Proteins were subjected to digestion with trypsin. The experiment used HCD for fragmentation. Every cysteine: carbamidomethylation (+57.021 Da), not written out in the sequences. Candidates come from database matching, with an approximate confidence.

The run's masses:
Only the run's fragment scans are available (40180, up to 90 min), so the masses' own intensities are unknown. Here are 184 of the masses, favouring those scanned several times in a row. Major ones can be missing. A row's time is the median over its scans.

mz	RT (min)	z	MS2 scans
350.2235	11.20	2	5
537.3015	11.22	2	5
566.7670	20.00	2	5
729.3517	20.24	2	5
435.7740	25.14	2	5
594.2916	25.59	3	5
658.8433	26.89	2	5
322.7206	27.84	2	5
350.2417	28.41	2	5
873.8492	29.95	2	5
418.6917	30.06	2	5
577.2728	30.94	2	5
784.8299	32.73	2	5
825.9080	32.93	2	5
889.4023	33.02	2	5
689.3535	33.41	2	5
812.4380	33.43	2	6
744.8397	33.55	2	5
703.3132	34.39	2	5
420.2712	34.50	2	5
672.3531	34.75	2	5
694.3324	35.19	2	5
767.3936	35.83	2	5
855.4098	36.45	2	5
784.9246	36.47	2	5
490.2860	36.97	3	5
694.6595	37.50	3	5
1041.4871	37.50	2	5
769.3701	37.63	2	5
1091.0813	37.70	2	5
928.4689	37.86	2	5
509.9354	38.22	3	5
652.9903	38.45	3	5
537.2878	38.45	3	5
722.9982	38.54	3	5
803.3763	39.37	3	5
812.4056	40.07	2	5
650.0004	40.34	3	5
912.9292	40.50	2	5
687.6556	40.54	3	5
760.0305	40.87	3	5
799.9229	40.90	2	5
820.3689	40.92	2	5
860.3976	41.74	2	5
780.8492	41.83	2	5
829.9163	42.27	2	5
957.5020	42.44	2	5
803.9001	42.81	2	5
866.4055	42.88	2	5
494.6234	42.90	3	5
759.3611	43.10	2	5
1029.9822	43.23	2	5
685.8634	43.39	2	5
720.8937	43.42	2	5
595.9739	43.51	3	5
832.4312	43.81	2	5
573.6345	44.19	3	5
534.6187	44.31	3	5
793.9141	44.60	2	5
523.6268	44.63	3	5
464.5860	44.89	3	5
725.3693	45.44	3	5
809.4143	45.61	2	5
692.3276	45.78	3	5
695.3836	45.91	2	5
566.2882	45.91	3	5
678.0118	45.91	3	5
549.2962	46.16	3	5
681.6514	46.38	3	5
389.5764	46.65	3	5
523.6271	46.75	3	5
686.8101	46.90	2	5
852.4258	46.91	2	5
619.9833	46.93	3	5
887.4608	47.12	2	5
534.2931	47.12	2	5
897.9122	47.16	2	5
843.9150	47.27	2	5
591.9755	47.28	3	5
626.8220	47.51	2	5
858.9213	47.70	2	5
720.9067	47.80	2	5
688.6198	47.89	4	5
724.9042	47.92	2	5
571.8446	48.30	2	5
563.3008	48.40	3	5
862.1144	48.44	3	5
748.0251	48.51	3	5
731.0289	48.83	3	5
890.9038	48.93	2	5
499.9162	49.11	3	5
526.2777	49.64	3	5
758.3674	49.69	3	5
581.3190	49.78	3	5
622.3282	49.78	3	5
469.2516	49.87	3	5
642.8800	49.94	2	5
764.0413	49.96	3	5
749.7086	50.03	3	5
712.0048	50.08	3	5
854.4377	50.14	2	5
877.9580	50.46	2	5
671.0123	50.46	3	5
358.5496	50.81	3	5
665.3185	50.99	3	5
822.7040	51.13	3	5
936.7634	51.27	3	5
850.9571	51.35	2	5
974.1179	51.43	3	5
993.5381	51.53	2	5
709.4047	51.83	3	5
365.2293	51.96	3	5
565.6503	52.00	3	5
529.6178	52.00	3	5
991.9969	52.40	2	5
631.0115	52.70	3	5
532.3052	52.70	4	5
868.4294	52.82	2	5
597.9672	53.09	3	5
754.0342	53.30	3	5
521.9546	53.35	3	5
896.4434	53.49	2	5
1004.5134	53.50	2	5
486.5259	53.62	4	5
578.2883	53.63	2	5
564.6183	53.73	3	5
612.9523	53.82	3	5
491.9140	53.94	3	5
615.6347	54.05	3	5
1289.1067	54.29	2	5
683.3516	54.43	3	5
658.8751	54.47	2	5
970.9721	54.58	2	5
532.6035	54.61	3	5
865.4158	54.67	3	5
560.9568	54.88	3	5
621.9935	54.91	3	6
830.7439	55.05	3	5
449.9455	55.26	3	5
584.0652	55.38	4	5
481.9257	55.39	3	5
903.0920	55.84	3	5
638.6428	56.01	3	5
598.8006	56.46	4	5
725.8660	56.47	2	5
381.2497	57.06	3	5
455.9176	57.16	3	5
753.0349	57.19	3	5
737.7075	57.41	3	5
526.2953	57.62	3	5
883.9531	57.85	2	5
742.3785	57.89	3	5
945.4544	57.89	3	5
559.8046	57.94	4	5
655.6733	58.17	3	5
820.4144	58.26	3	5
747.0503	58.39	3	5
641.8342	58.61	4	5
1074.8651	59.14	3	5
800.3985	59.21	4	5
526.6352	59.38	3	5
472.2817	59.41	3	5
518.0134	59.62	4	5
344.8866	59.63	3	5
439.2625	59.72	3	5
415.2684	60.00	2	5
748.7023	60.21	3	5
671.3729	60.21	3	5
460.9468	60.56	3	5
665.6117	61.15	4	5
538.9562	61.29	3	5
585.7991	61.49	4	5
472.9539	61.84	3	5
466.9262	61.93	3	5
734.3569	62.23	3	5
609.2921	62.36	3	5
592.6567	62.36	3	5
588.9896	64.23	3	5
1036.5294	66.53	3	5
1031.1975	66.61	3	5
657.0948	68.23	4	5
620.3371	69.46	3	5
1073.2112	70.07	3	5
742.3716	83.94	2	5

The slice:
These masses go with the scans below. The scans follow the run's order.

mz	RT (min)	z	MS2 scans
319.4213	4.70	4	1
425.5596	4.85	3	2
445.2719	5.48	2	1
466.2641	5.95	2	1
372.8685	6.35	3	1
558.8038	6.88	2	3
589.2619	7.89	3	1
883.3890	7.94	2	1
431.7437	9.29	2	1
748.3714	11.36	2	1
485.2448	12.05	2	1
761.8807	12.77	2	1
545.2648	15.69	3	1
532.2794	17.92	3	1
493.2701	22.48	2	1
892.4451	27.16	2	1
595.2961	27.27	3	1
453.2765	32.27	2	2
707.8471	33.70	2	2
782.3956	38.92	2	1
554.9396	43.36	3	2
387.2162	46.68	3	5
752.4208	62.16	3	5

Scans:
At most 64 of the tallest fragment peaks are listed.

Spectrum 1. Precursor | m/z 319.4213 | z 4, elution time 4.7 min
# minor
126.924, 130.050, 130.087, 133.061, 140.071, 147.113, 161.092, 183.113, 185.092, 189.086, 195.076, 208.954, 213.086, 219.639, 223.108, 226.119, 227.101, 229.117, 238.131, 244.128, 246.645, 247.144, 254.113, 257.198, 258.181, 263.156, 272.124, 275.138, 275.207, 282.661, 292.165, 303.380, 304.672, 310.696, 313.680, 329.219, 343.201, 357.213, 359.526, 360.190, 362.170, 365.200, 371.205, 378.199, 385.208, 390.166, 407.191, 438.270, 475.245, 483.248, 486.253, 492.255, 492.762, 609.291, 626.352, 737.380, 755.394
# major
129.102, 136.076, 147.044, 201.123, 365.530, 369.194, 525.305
ID: YKDLETSYKK
Match confidence: almost certain
Alternative assignments: none found
What each peak is: 147.113 = y1, 275.207 = y2, 438.270 = y3, 219.639 = y3++, 525.305 = y4, 263.156 = y4++, 626.352 = y5, 313.680 = y5++, 755.394 = y6, 378.199 = y6++, 492.255 = y8++, 371.205 = y9+++, 292.165 = b2, 407.191 = b3, 129.102 = y1-H2O, 130.087 = y1-NH3, 257.198 = y2-H2O, 258.181 = y2-NH3, 304.672 = y5-H2O++, 737.380 = y6-H2O, 369.194 = y6-H2O++, 483.248 = y8-H2O++, 275.138 = b2-NH3, 390.166 = b3-NH3, 161.092 = internal-TS-CO, 189.086 = internal-TS, 201.123 = internal-DL-CO, 229.117 = internal-DL, 244.128 = internal-KD, 357.213 = internal-KDL, 486.253 = internal-KDLE, 136.076 = immonium Y

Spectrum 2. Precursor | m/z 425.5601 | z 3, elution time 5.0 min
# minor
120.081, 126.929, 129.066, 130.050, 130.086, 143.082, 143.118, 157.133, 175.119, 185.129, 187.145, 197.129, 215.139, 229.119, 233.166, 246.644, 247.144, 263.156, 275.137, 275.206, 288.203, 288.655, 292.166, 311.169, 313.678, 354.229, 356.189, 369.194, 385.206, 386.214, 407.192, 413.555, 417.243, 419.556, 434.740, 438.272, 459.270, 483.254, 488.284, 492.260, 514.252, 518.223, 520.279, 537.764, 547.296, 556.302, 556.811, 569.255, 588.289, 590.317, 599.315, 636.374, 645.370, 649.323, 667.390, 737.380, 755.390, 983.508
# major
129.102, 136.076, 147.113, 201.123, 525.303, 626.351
Same neutral mass as scan 1, in a different charge state and at about the same time. Recurring here: scan 1's y2, y3, y4, y4++, y5, y5++, y6 and y8++.
ID: YKDLETSYKK
Match confidence: almost certain
Alternative assignments: none found
What each peak is: 147.113 = y1, 275.206 = y2, 438.272 = y3, 525.303 = y4, 263.156 = y4++, 626.351 = y5, 313.678 = y5++, 755.390 = y6, 434.740 = y7++, 983.508 = y8, 492.260 = y8++, 556.302 = y9++, 292.166 = b2, 407.192 = b3, 520.279 = b4, 649.323 = b5, 129.102 = y1-H2O, 130.086 = y1-NH3, 737.380 = y6-H2O, 369.194 = y6-H2O++, 483.254 = y8-H2O++, 547.296 = y9-H2O++, 275.137 = b2-NH3, 419.556 = parent-H2O+++, 201.123 = internal-DL-CO, 229.119 = internal-DL, 136.076 = immonium Y

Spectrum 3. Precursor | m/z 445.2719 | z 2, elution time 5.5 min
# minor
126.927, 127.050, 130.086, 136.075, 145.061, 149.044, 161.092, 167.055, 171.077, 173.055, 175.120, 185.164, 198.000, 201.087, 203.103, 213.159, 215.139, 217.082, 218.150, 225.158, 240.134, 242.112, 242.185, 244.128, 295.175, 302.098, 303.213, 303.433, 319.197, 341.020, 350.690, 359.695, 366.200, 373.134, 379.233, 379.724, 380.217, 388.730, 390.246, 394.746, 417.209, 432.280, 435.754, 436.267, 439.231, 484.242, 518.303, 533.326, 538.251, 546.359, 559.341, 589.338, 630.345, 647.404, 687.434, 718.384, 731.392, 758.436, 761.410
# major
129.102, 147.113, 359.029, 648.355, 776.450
ID: LKDTLTAK
Match confidence: almost certain
Alternative assignments: none found
What each peak is: 147.113 = y1, 218.150 = y2, 319.197 = y3, 432.280 = y4, 533.326 = y5, 648.355 = y6, 776.450 = y7, 388.730 = y7++, 242.185 = b2, 129.102 = y1-H2O, 130.086 = y1-NH3, 630.345 = y6-H2O, 758.436 = y7-H2O, 379.724 = y7-H2O++, 380.217 = y7-NH3++, 225.158 = b2-NH3, 436.267 = parent-H2O++

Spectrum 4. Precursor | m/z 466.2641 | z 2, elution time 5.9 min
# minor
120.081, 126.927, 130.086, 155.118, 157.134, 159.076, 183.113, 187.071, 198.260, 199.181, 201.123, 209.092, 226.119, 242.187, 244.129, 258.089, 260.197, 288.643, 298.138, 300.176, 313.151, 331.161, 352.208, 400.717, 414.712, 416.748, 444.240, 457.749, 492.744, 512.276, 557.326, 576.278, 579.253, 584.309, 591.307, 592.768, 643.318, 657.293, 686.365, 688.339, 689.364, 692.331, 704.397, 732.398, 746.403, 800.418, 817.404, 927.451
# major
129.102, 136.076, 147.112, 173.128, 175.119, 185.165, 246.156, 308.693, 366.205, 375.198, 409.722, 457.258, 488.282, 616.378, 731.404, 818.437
ID: LSDKIEAR
Match confidence: almost certain
Alternative assignments: none found
What each peak is: 175.119 = y1, 246.156 = y2, 375.198 = y3, 488.282 = y4, 616.378 = y5, 308.693 = y5++, 731.404 = y6, 366.205 = y6++, 818.437 = y7, 409.722 = y7++, 201.123 = b2, 557.326 = b5, 686.365 = b6, 300.176 = y5-NH3++, 800.418 = y7-H2O, 400.717 = y7-H2O++, 183.113 = b2-H2O, 298.138 = b3-H2O, 173.128 = a2, 457.258 = parent-H2O++, 457.749 = parent-NH3++, 242.187 = internal-KI, 244.129 = internal-DK, 313.151 = internal-SDK-H2O, 331.161 = internal-SDK

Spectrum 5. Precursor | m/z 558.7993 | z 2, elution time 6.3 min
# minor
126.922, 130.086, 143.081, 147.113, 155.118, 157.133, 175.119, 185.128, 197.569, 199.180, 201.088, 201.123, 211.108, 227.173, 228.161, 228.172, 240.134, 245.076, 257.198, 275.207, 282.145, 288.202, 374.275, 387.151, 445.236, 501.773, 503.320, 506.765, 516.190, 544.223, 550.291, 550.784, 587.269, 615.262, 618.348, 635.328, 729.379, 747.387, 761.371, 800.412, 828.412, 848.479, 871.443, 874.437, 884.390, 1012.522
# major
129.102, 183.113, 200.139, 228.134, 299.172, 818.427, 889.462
ID: NLAAEDEVKK
Match confidence: almost certain
Alternative assignments: none found
What each peak is: 147.113 = y1, 275.207 = y2, 374.275 = y3, 503.320 = y4, 618.348 = y5, 747.387 = y6, 818.427 = y7, 889.462 = y8, 445.236 = y8++, 501.773 = y9++, 228.134 = b2, 299.172 = b3, 129.102 = y1-H2O, 130.086 = y1-NH3, 257.198 = y2-H2O, 729.379 = y6-H2O, 800.412 = y7-H2O, 871.443 = y8-H2O, 211.108 = b2-NH3, 282.145 = b3-NH3, 200.139 = a2, 550.291 = parent-NH3++, 143.081 = internal-AA, 157.133 = internal-LA-CO, 185.128 = internal-LA, 201.088 = internal-AE, 228.172 = internal-VK, 245.076 = internal-ED, 387.151 = internal-AAED

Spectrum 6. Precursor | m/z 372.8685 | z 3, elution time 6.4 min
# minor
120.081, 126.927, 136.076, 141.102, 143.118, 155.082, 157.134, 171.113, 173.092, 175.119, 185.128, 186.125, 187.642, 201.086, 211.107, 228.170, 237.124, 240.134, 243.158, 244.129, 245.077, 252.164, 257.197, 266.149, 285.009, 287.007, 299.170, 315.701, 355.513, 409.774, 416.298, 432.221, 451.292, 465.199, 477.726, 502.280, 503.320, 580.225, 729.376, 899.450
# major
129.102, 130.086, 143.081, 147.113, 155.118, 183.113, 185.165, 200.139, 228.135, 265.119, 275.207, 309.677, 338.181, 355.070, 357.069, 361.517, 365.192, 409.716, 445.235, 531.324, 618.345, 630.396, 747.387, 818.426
Same neutral mass as scan 5, at another charge and at about the same time. The peaks in common include that scan's b3, y1, y2, y4, y5, y6, y7 and y8++.
ID: NLAAEDEVKK
Match confidence: almost certain
Alternative assignments: none found
What each peak is: 147.113 = y1, 275.207 = y2, 187.642 = y3++, 503.320 = y4, 252.164 = y4++, 618.345 = y5, 309.677 = y5++, 747.387 = y6, 818.426 = y7, 409.716 = y7++, 445.235 = y8++, 228.135 = b2, 299.170 = b3, 129.102 = y1-H2O, 130.086 = y1-NH3, 257.197 = y2-H2O, 243.158 = y4-H2O++, 729.376 = y6-H2O, 365.192 = y6-H2O++, 211.107 = b2-NH3, 200.139 = a2, 143.081 = internal-AA, 157.134 = internal-LA-CO, 173.092 = internal-AE-CO, 185.128 = internal-LA, 201.086 = internal-AE, 228.170 = internal-VK, 245.077 = internal-ED

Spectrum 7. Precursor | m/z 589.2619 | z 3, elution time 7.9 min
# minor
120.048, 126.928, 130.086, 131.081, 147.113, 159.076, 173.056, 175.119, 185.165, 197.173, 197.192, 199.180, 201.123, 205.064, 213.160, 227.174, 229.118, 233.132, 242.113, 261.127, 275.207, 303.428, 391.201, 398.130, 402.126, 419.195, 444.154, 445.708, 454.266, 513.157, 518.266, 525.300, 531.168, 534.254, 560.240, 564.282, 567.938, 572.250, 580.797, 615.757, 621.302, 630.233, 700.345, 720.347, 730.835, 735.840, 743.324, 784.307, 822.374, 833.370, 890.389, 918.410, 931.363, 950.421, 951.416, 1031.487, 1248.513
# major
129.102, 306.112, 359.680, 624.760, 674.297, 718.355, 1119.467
ID: TGM[+15.9949]IVEGGDGDPGCEKK
Match confidence: almost certain
Alternative assignments: none found
What each peak is: 147.113 = y1, 275.207 = y2, 564.282 = y4, 621.302 = y5, 718.355 = y6, 359.680 = y6++, 445.708 = y8++, 1119.467 = y11, 560.240 = y11++, 1248.513 = y12, 624.760 = y12++, 674.297 = y13++, 730.835 = y14++, 159.076 = b2, 306.112 = b3, 419.195 = b4, 518.266 = b5, 129.102 = y1-H2O, 130.086 = y1-NH3, 700.345 = y6-H2O, 615.757 = y12-H2O++, 242.113 = b3-CH4SO, 454.266 = b5-CH4SO, 131.081 = a2, 391.201 = a4, 173.056 = internal-GD, 185.165 = internal-IV-CO, 201.123 = internal-VE-CO, 205.064 = internal-GM[+15.9949], 213.160 = internal-IV, 229.118 = internal-VE, 233.132 = internal-M[+15.9949]I-CO, 261.127 = internal-M[+15.9949]I, 444.154 = internal-PGCE, 572.250 = internal-PGCEK

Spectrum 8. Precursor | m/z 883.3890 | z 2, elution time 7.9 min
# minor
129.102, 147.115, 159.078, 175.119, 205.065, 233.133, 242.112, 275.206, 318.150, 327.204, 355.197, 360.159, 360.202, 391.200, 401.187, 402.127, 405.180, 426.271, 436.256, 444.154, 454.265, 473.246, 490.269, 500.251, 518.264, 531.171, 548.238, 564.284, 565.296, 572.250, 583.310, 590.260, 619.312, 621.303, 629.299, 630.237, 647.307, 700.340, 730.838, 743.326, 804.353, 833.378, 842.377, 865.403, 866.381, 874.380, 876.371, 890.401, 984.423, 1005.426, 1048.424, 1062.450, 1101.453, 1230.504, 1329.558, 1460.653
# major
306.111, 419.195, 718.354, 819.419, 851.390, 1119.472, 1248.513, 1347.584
The same neutral mass as scan 7, at another charge and at about the same time. Recurring here: scan 7's y1, y2, y4, y5, y6, y11, y12 and y14++.
ID: TGM[+15.9949]IVEGGDGDPGCEKK
Match confidence: almost certain
Alternative assignments: none found
What each peak is: 147.115 = y1, 275.206 = y2, 564.284 = y4, 621.303 = y5, 718.354 = y6, 833.378 = y7, 890.401 = y8, 1005.426 = y9, 1062.450 = y10, 1119.472 = y11, 1248.513 = y12, 1347.584 = y13, 1460.653 = y14, 730.838 = y14++, 804.353 = y15++, 159.078 = b2, 306.111 = b3, 419.195 = b4, 518.264 = b5, 647.307 = b6, 876.371 = b9, 1048.424 = b11, 129.102 = y1-H2O, 700.340 = y6-H2O, 1101.453 = y11-H2O, 1230.504 = y12-H2O, 1329.558 = y13-H2O, 242.112 = b3-CH4SO, 355.197 = b4-CH4SO, 401.187 = b4-H2O, 454.265 = b5-CH4SO, 500.251 = b5-H2O, 583.310 = b6-CH4SO, 629.299 = b6-H2O, 984.423 = b11-CH4SO, 391.200 = a4, 490.269 = a5, 619.312 = a6, 851.390 = parent-CH4SO++, 874.380 = parent-H2O++, 205.065 = internal-GM[+15.9949], 318.150 = internal-GM[+15.9949]I, 444.154 = internal-PGCE, 572.250 = internal-PGCEK

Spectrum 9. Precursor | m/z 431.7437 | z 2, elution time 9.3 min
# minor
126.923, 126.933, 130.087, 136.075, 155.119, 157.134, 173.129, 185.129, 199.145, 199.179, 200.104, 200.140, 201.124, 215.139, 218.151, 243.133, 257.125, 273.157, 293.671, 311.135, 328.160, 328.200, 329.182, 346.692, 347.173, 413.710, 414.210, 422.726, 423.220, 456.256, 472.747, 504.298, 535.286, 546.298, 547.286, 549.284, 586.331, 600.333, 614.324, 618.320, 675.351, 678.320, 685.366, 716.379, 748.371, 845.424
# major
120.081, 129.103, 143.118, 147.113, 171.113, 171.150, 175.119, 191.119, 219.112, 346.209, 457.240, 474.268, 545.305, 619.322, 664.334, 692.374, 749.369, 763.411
ID: VAFAQQAK
Match confidence: almost certain
Alternative assignments: none found
What each peak is: 147.113 = y1, 218.151 = y2, 346.209 = y3, 474.268 = y4, 545.305 = y5, 273.157 = y5++, 692.374 = y6, 346.692 = y6++, 763.411 = y7, 171.113 = b2, 716.379 = b7, 129.103 = y1-H2O, 130.087 = y1-NH3, 200.140 = y2-H2O, 201.124 = y2-NH3, 328.200 = y3-H2O, 329.182 = y3-NH3, 456.256 = y4-H2O, 457.240 = y4-NH3, 675.351 = y6-NH3, 143.118 = a2, 191.119 = internal-AF-CO, 200.104 = internal-AQ, 219.112 = internal-AF, 257.125 = internal-QQ, 328.160 = internal-AQQ, 347.173 = internal-FAQ, 120.081 = immonium F

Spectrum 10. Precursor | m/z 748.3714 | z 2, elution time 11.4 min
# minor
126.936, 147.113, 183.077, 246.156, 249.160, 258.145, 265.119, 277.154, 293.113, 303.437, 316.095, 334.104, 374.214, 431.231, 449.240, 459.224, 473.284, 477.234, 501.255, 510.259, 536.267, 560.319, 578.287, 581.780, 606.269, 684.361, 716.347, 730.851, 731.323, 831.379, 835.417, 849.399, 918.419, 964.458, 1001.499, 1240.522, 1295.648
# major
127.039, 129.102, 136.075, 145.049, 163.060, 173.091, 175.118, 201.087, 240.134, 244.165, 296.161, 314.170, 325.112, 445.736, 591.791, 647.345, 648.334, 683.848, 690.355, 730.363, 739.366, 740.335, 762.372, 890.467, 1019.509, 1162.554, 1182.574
ID: EALYEKDSSVQAR
Match confidence: almost certain
Alternative assignments: none found
What each peak is: 175.118 = y1, 246.156 = y2, 374.214 = y3, 473.284 = y4, 560.319 = y5, 647.345 = y6, 762.372 = y7, 890.467 = y8, 445.736 = y8++, 1019.509 = y9, 510.259 = y9++, 1182.574 = y10, 591.791 = y10++, 1295.648 = y11, 648.334 = y11++, 683.848 = y12++, 201.087 = b2, 314.170 = b3, 477.234 = b4, 849.399 = b7, 1001.499 = y9-H2O, 501.255 = y9-H2O++, 183.077 = b2-H2O, 296.161 = b3-H2O, 459.224 = b4-H2O, 831.379 = b7-H2O, 918.419 = b8-H2O, 173.091 = a2, 449.240 = a4, 739.366 = parent-H2O++, 240.134 = internal-EK-H2O, 249.160 = internal-LY-CO, 258.145 = internal-EK, 265.119 = internal-YE-CO, 277.154 = internal-LY, 293.113 = internal-YE, 136.075 = immonium Y

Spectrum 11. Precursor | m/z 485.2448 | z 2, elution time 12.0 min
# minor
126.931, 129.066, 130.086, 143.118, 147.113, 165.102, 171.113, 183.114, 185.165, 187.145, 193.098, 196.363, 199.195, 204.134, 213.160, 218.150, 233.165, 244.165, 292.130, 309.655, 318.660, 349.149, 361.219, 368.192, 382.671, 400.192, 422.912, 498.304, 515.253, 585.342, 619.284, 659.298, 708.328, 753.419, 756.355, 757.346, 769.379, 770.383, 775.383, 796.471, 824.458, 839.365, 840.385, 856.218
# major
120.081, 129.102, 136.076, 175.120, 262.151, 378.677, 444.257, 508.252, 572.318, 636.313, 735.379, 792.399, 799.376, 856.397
ID: IGYQM[+15.9949]VSR
Match confidence: almost certain
Alternative assignments: none found
What each peak is: 175.120 = y1, 262.151 = y2, 361.219 = y3, 508.252 = y4, 636.313 = y5, 318.660 = y5++, 799.376 = y6, 400.192 = y6++, 856.397 = y7, 171.113 = b2, 444.257 = y4-CH4SO, 572.318 = y5-CH4SO, 619.284 = y5-NH3, 309.655 = y5-H2O++, 735.379 = y6-CH4SO, 368.192 = y6-CH4SO++, 792.399 = y7-CH4SO, 839.365 = y7-NH3, 143.118 = a2, 292.130 = internal-YQ, 349.149 = internal-GYQ, 136.076 = immonium Y

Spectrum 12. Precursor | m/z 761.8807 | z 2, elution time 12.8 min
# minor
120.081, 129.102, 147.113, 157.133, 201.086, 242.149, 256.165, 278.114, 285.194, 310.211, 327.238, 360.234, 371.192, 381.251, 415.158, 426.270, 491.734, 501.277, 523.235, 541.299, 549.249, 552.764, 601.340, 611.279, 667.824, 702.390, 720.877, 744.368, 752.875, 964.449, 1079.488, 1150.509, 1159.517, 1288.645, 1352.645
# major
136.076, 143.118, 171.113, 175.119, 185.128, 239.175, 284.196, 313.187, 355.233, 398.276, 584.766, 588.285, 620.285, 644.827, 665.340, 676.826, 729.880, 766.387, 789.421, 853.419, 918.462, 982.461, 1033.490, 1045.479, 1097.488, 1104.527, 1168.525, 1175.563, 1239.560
ID: GILAADESTGTM[+15.9949]GKR
Match confidence: almost certain
Alternative assignments: none found
What each peak is: 175.119 = y1, 360.234 = y3, 665.340 = y6, 766.387 = y7, 853.419 = y8, 982.461 = y9, 491.734 = y9++, 1097.488 = y10, 549.249 = y10++, 1168.525 = y11, 584.766 = y11++, 1239.560 = y12, 620.285 = y12++, 1352.645 = y13, 676.826 = y13++, 171.113 = b2, 284.196 = b3, 355.233 = b4, 426.270 = b5, 541.299 = b6, 601.340 = y6-CH4SO, 702.390 = y7-CH4SO, 789.421 = y8-CH4SO, 918.462 = y9-CH4SO, 964.449 = y9-H2O, 1033.490 = y10-CH4SO, 1104.527 = y11-CH4SO, 1150.509 = y11-H2O, 552.764 = y11-CH4SO++, 1175.563 = y12-CH4SO, 588.285 = y12-CH4SO++, 611.279 = y12-H2O++, 1288.645 = y13-CH4SO, 644.827 = y13-CH4SO++, 667.824 = y13-H2O++, 143.118 = a2, 327.238 = a4, 398.276 = a5, 729.880 = parent-CH4SO++, 752.875 = parent-H2O++, 157.133 = internal-LA-CO, 185.128 = internal-LA, 256.165 = internal-LAA, 371.192 = internal-LAAD

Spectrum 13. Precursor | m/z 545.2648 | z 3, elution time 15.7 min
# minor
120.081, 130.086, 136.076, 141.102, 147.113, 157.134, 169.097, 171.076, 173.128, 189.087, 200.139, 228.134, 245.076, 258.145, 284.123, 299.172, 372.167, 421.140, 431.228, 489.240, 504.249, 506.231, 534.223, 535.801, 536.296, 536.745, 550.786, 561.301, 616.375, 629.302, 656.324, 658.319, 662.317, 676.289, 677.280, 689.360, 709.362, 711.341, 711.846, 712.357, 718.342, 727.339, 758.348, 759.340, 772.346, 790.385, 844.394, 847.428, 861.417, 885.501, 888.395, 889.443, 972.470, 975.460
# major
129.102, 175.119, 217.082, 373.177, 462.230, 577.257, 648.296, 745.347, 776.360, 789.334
ID: TDM[+15.9949]GIKNLPADSAER
Match confidence: almost certain
Alternative assignments: none found
What each peak is: 175.119 = y1, 462.230 = y4, 577.257 = y5, 648.296 = y6, 745.347 = y7, 373.177 = y7++, 972.470 = y9, 550.786 = y10++, 709.362 = y13++, 217.082 = b2, 421.140 = b4, 534.223 = b5, 662.317 = b6, 776.360 = b7, 889.443 = b8, 727.339 = y7-H2O, 712.357 = b7-CH4SO, 758.348 = b7-H2O, 759.340 = b7-NH3, 189.087 = a2, 506.231 = a5, 141.102 = internal-PA-CO, 169.097 = internal-PA, 200.139 = internal-NL-CO, 228.134 = internal-NL, 284.123 = internal-PAD

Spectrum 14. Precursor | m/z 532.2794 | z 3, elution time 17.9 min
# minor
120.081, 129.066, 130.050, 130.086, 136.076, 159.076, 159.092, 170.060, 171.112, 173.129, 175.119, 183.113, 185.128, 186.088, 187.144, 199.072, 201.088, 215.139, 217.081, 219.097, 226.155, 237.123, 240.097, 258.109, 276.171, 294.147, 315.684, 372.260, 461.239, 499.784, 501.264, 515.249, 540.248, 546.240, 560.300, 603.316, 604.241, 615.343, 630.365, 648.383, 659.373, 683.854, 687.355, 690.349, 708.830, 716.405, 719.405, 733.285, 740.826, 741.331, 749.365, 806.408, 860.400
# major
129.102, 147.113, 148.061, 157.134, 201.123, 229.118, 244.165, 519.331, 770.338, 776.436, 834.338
ID: DLKVM[+15.9949]SEGAEFKPK
Match confidence: almost certain
Alternative assignments: none found
What each peak is: 147.113 = y1, 244.165 = y2, 372.260 = y3, 519.331 = y4, 719.405 = y6, 776.436 = y7, 683.854 = y12++, 229.118 = b2, 603.316 = b5, 690.349 = b6, 129.102 = y1-H2O, 130.086 = y1-NH3, 226.155 = y2-H2O, 630.365 = y5-H2O, 315.684 = y5-H2O++, 201.123 = a2, 129.066 = internal-GA, 199.072 = internal-SE-H2O, 201.088 = internal-AE, 217.081 = internal-SE, 240.097 = internal-EGA-H2O, 258.109 = internal-EGA, 276.171 = internal-FK, 120.081 = immonium F

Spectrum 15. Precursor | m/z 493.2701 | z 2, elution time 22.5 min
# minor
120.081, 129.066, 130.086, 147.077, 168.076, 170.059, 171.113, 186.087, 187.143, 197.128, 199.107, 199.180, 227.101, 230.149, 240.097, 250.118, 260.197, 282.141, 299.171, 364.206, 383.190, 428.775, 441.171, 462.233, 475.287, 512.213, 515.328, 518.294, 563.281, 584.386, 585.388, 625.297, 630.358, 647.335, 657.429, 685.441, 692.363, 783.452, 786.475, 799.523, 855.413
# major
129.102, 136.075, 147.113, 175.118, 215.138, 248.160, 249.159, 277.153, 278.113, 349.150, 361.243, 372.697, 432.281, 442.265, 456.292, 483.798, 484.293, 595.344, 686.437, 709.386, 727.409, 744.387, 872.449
ID: IYNYALTK
Match confidence: almost certain
Alternative assignments: none found
What each peak is: 147.113 = y1, 248.160 = y2, 361.243 = y3, 432.281 = y4, 595.344 = y5, 709.386 = y6, 872.449 = y7, 277.153 = b2, 625.297 = b5, 129.102 = y1-H2O, 130.086 = y1-NH3, 230.149 = y2-H2O, 692.363 = y6-NH3, 249.159 = a2, 349.150 = internal-NYA, 462.233 = internal-NYAL, 512.213 = internal-YNYA, 136.075 = immonium Y

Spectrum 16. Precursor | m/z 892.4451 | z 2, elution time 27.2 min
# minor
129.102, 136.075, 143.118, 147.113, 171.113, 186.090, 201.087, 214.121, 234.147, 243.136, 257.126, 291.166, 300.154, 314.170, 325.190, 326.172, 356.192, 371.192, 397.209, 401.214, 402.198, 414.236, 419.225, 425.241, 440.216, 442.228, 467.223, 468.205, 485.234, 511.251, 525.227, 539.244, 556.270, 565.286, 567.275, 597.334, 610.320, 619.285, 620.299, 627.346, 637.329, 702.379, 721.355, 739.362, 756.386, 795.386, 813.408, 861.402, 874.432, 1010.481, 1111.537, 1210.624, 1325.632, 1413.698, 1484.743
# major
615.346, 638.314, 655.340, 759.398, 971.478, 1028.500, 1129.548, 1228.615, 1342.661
ID: GLEAANVTGPDGSPVQGSK
Match confidence: almost certain
Alternative assignments: none found
What each peak is: 147.113 = y1, 234.147 = y2, 291.166 = y3, 419.225 = y4, 615.346 = y6, 702.379 = y7, 759.398 = y8, 874.432 = y9, 971.478 = y10, 1028.500 = y11, 1129.548 = y12, 1228.615 = y13, 1342.661 = y14, 1413.698 = y15, 1484.743 = y16, 171.113 = b2, 300.154 = b3, 371.192 = b4, 442.228 = b5, 556.270 = b6, 655.340 = b7, 756.386 = b8, 813.408 = b9, 129.102 = y1-H2O, 401.214 = y4-H2O, 402.198 = y4-NH3, 597.334 = y6-H2O, 1010.481 = y11-H2O, 1111.537 = y12-H2O, 1325.632 = y14-NH3, 539.244 = b6-NH3, 637.329 = b7-H2O, 638.314 = b7-NH3, 739.362 = b8-NH3, 143.118 = a2, 414.236 = a5, 627.346 = a7, 201.087 = internal-EA, 214.121 = internal-NV, 257.126 = internal-AAN, 314.170 = internal-LEA, 325.190 = internal-PVQ, 356.192 = internal-AANV

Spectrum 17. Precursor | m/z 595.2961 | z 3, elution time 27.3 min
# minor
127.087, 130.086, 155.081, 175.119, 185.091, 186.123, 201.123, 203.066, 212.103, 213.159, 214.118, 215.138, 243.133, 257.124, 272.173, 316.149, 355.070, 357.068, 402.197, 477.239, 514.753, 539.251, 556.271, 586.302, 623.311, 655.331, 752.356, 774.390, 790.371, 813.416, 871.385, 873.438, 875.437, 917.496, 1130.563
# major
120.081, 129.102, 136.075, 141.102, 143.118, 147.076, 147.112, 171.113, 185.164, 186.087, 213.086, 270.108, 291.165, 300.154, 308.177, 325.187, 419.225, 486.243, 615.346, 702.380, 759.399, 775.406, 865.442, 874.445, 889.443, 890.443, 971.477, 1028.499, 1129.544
Same neutral mass as scan 16, at another charge and at about the same time. Recurring here: scan 16's y3, y4, y6, y7, y8, y10, y11 and y12.
ID: GLEAANVTGPDGSPVQGSK
Match confidence: highly likely
Alternative assignments: none found
What each peak is: 147.112 = y1, 291.165 = y3, 419.225 = y4, 615.346 = y6, 308.177 = y6++, 702.380 = y7, 759.399 = y8, 971.477 = y10, 486.243 = y10++, 1028.499 = y11, 514.753 = y11++, 1129.544 = y12, 171.113 = b2, 300.154 = b3, 556.271 = b6, 813.416 = b9, 129.102 = y1-H2O, 130.086 = y1-NH3, 402.197 = y4-NH3, 477.239 = y10-H2O++, 539.251 = b6-NH3, 143.118 = a2, 127.087 = internal-GP-CO, 155.081 = internal-GP, 185.091 = internal-SP, 186.087 = internal-AN, 186.123 = internal-NV-CO, 201.123 = internal-VT, 213.086 = internal-PD, 214.118 = internal-NV, 215.138 = internal-LE-CO, 243.133 = internal-LE, 257.124 = internal-AAN, 270.108 = internal-GPD, 325.187 = internal-PVQ

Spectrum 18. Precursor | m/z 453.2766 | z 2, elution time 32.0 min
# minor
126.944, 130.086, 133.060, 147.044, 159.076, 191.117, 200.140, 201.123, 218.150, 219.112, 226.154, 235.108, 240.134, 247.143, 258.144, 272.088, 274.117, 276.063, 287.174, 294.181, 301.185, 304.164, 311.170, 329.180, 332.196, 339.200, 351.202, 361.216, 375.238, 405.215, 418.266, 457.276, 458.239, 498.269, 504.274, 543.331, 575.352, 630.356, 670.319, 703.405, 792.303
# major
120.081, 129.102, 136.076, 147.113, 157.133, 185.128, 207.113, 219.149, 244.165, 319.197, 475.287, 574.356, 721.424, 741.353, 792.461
ID: LAFVGVTAK
Match confidence: almost certain
Alternative assignments: none found
What each peak is: 147.113 = y1, 218.150 = y2, 319.197 = y3, 418.266 = y4, 475.287 = y5, 574.356 = y6, 721.424 = y7, 361.216 = y7++, 792.461 = y8, 185.128 = b2, 332.196 = b3, 129.102 = y1-H2O, 130.086 = y1-NH3, 200.140 = y2-H2O, 201.123 = y2-NH3, 301.185 = y3-H2O, 457.276 = y5-H2O, 157.133 = a2, 191.117 = internal-AF-CO, 219.112 = internal-AF, 219.149 = internal-FV-CO, 240.134 = internal-GVT-H2O, 247.143 = internal-FV, 258.144 = internal-GVT, 304.164 = internal-FVG, 329.180 = internal-GVTA, 120.081 = immonium F

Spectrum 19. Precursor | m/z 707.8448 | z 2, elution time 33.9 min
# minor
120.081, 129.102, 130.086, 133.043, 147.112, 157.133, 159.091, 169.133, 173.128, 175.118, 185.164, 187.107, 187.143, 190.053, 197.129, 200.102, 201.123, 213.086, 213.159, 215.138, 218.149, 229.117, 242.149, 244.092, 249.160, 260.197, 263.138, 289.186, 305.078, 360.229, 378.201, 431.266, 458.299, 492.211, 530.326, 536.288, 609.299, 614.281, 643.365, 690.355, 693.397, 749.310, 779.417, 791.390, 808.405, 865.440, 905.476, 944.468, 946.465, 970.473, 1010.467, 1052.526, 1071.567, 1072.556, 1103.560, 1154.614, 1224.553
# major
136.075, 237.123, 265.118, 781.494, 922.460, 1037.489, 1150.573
ID: TYLDGGDYVAAAAK
Match confidence: almost certain
Alternative assignments: none found
What each peak is: 147.112 = y1, 218.149 = y2, 289.186 = y3, 530.326 = y6, 693.397 = y7, 865.440 = y9, 922.460 = y10, 1037.489 = y11, 1150.573 = y12, 265.118 = b2, 378.201 = b3, 129.102 = y1-H2O, 130.086 = y1-NH3, 201.123 = y2-NH3, 791.390 = y8-NH3, 237.123 = a2, 229.117 = internal-LD, 242.149 = internal-VAA, 263.138 = internal-YV, 136.075 = immonium Y

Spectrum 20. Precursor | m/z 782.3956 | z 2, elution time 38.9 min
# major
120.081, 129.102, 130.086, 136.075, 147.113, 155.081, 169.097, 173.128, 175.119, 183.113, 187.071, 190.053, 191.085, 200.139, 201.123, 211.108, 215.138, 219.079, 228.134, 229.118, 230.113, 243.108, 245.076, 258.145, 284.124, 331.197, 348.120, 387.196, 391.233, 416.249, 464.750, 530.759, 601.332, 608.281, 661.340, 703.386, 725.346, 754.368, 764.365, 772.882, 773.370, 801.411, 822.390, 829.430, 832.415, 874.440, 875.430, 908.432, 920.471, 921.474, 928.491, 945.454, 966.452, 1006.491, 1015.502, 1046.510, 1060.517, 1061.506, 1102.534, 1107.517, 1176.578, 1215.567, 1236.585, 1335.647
ID: SLGGTCLNVGCIPSK as its M+1 isotope
Match confidence: more likely than not
Alternative assignments: none found
What each peak is: 147.113 = y1, 331.197 = y3, 874.440 = y8, 201.123 = b2, 258.145 = b3, 129.102 = y1-H2O, 130.086 = y1-NH3, 183.113 = b2-H2O, 173.128 = a2, 772.882 = parent-H2O++, 773.370 = parent-NH3++

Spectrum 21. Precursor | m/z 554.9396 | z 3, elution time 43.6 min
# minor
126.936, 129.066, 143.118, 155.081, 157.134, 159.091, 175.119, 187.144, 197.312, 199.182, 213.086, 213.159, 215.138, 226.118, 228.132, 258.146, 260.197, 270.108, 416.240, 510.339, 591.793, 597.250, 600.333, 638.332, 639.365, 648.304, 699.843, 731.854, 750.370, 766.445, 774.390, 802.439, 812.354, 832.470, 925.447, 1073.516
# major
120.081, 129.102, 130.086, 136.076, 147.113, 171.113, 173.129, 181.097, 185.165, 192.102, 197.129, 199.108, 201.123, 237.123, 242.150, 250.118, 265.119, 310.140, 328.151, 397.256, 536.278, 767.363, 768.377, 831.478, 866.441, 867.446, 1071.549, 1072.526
ID: YTPTEPGDYEIHIK
Match confidence: almost certain
Alternative assignments: none found
What each peak is: 147.113 = y1, 260.197 = y2, 397.256 = y3, 510.339 = y4, 802.439 = y6, 1071.549 = y9, 536.278 = y9++, 699.843 = y12++, 750.370 = y13++, 265.119 = b2, 129.102 = y1-H2O, 130.086 = y1-NH3, 591.793 = y10-H2O++, 237.123 = a2, 270.108 = internal-PGD, 310.140 = internal-PTE-H2O, 328.151 = internal-PTE, 597.250 = internal-PTEPGD, 136.076 = immonium Y

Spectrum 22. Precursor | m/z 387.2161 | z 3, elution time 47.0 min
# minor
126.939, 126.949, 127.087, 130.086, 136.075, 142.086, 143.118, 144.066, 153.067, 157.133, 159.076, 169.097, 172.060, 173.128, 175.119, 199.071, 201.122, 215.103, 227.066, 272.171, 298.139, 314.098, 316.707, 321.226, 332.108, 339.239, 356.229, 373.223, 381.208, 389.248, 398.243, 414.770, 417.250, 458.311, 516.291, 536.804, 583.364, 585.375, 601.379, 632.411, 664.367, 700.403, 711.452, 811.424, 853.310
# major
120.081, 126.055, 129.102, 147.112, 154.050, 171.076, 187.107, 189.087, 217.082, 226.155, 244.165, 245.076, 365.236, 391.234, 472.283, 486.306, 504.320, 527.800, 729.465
ID: no reliable match

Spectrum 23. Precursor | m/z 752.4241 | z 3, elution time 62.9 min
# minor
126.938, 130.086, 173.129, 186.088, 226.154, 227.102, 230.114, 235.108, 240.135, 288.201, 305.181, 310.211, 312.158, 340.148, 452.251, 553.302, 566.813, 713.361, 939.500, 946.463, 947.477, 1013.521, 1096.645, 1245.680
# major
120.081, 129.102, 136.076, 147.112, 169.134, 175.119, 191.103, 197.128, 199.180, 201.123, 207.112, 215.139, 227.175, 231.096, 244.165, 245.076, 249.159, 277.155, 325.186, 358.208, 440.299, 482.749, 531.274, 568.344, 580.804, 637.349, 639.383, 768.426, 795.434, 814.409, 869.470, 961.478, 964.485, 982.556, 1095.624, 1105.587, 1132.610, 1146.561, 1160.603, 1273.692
ID: none found

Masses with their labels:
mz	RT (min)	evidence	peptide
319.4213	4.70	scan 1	YKDLETSYKK
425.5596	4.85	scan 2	YKDLETSYKK
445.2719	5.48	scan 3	LKDTLTAK
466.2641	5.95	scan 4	LSDKIEAR
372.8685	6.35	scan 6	NLAAEDEVKK
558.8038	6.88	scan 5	NLAAEDEVKK
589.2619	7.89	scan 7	TGM[+15.9949]IVEGGDGDPGCEKK
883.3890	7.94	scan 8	TGM[+15.9949]IVEGGDGDPGCEKK
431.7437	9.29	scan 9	VAFAQQAK
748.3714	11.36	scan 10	EALYEKDSSVQAR
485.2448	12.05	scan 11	IGYQM[+15.9949]VSR
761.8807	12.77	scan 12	GILAADESTGTM[+15.9949]GKR
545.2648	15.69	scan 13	TDM[+15.9949]GIKNLPADSAER
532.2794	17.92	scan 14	DLKVM[+15.9949]SEGAEFKPK
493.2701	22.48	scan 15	IYNYALTK
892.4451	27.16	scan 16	GLEAANVTGPDGSPVQGSK
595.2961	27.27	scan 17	GLEAANVTGPDGSPVQGSK
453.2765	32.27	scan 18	LAFVGVTAK
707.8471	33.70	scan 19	TYLDGGDYVAAAAK
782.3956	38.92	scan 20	SLGGTCLNVGCIPSK as its M+1 isotope (uncertain)
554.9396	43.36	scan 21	YTPTEPGDYEIHIK
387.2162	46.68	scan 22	unknown
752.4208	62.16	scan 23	unknown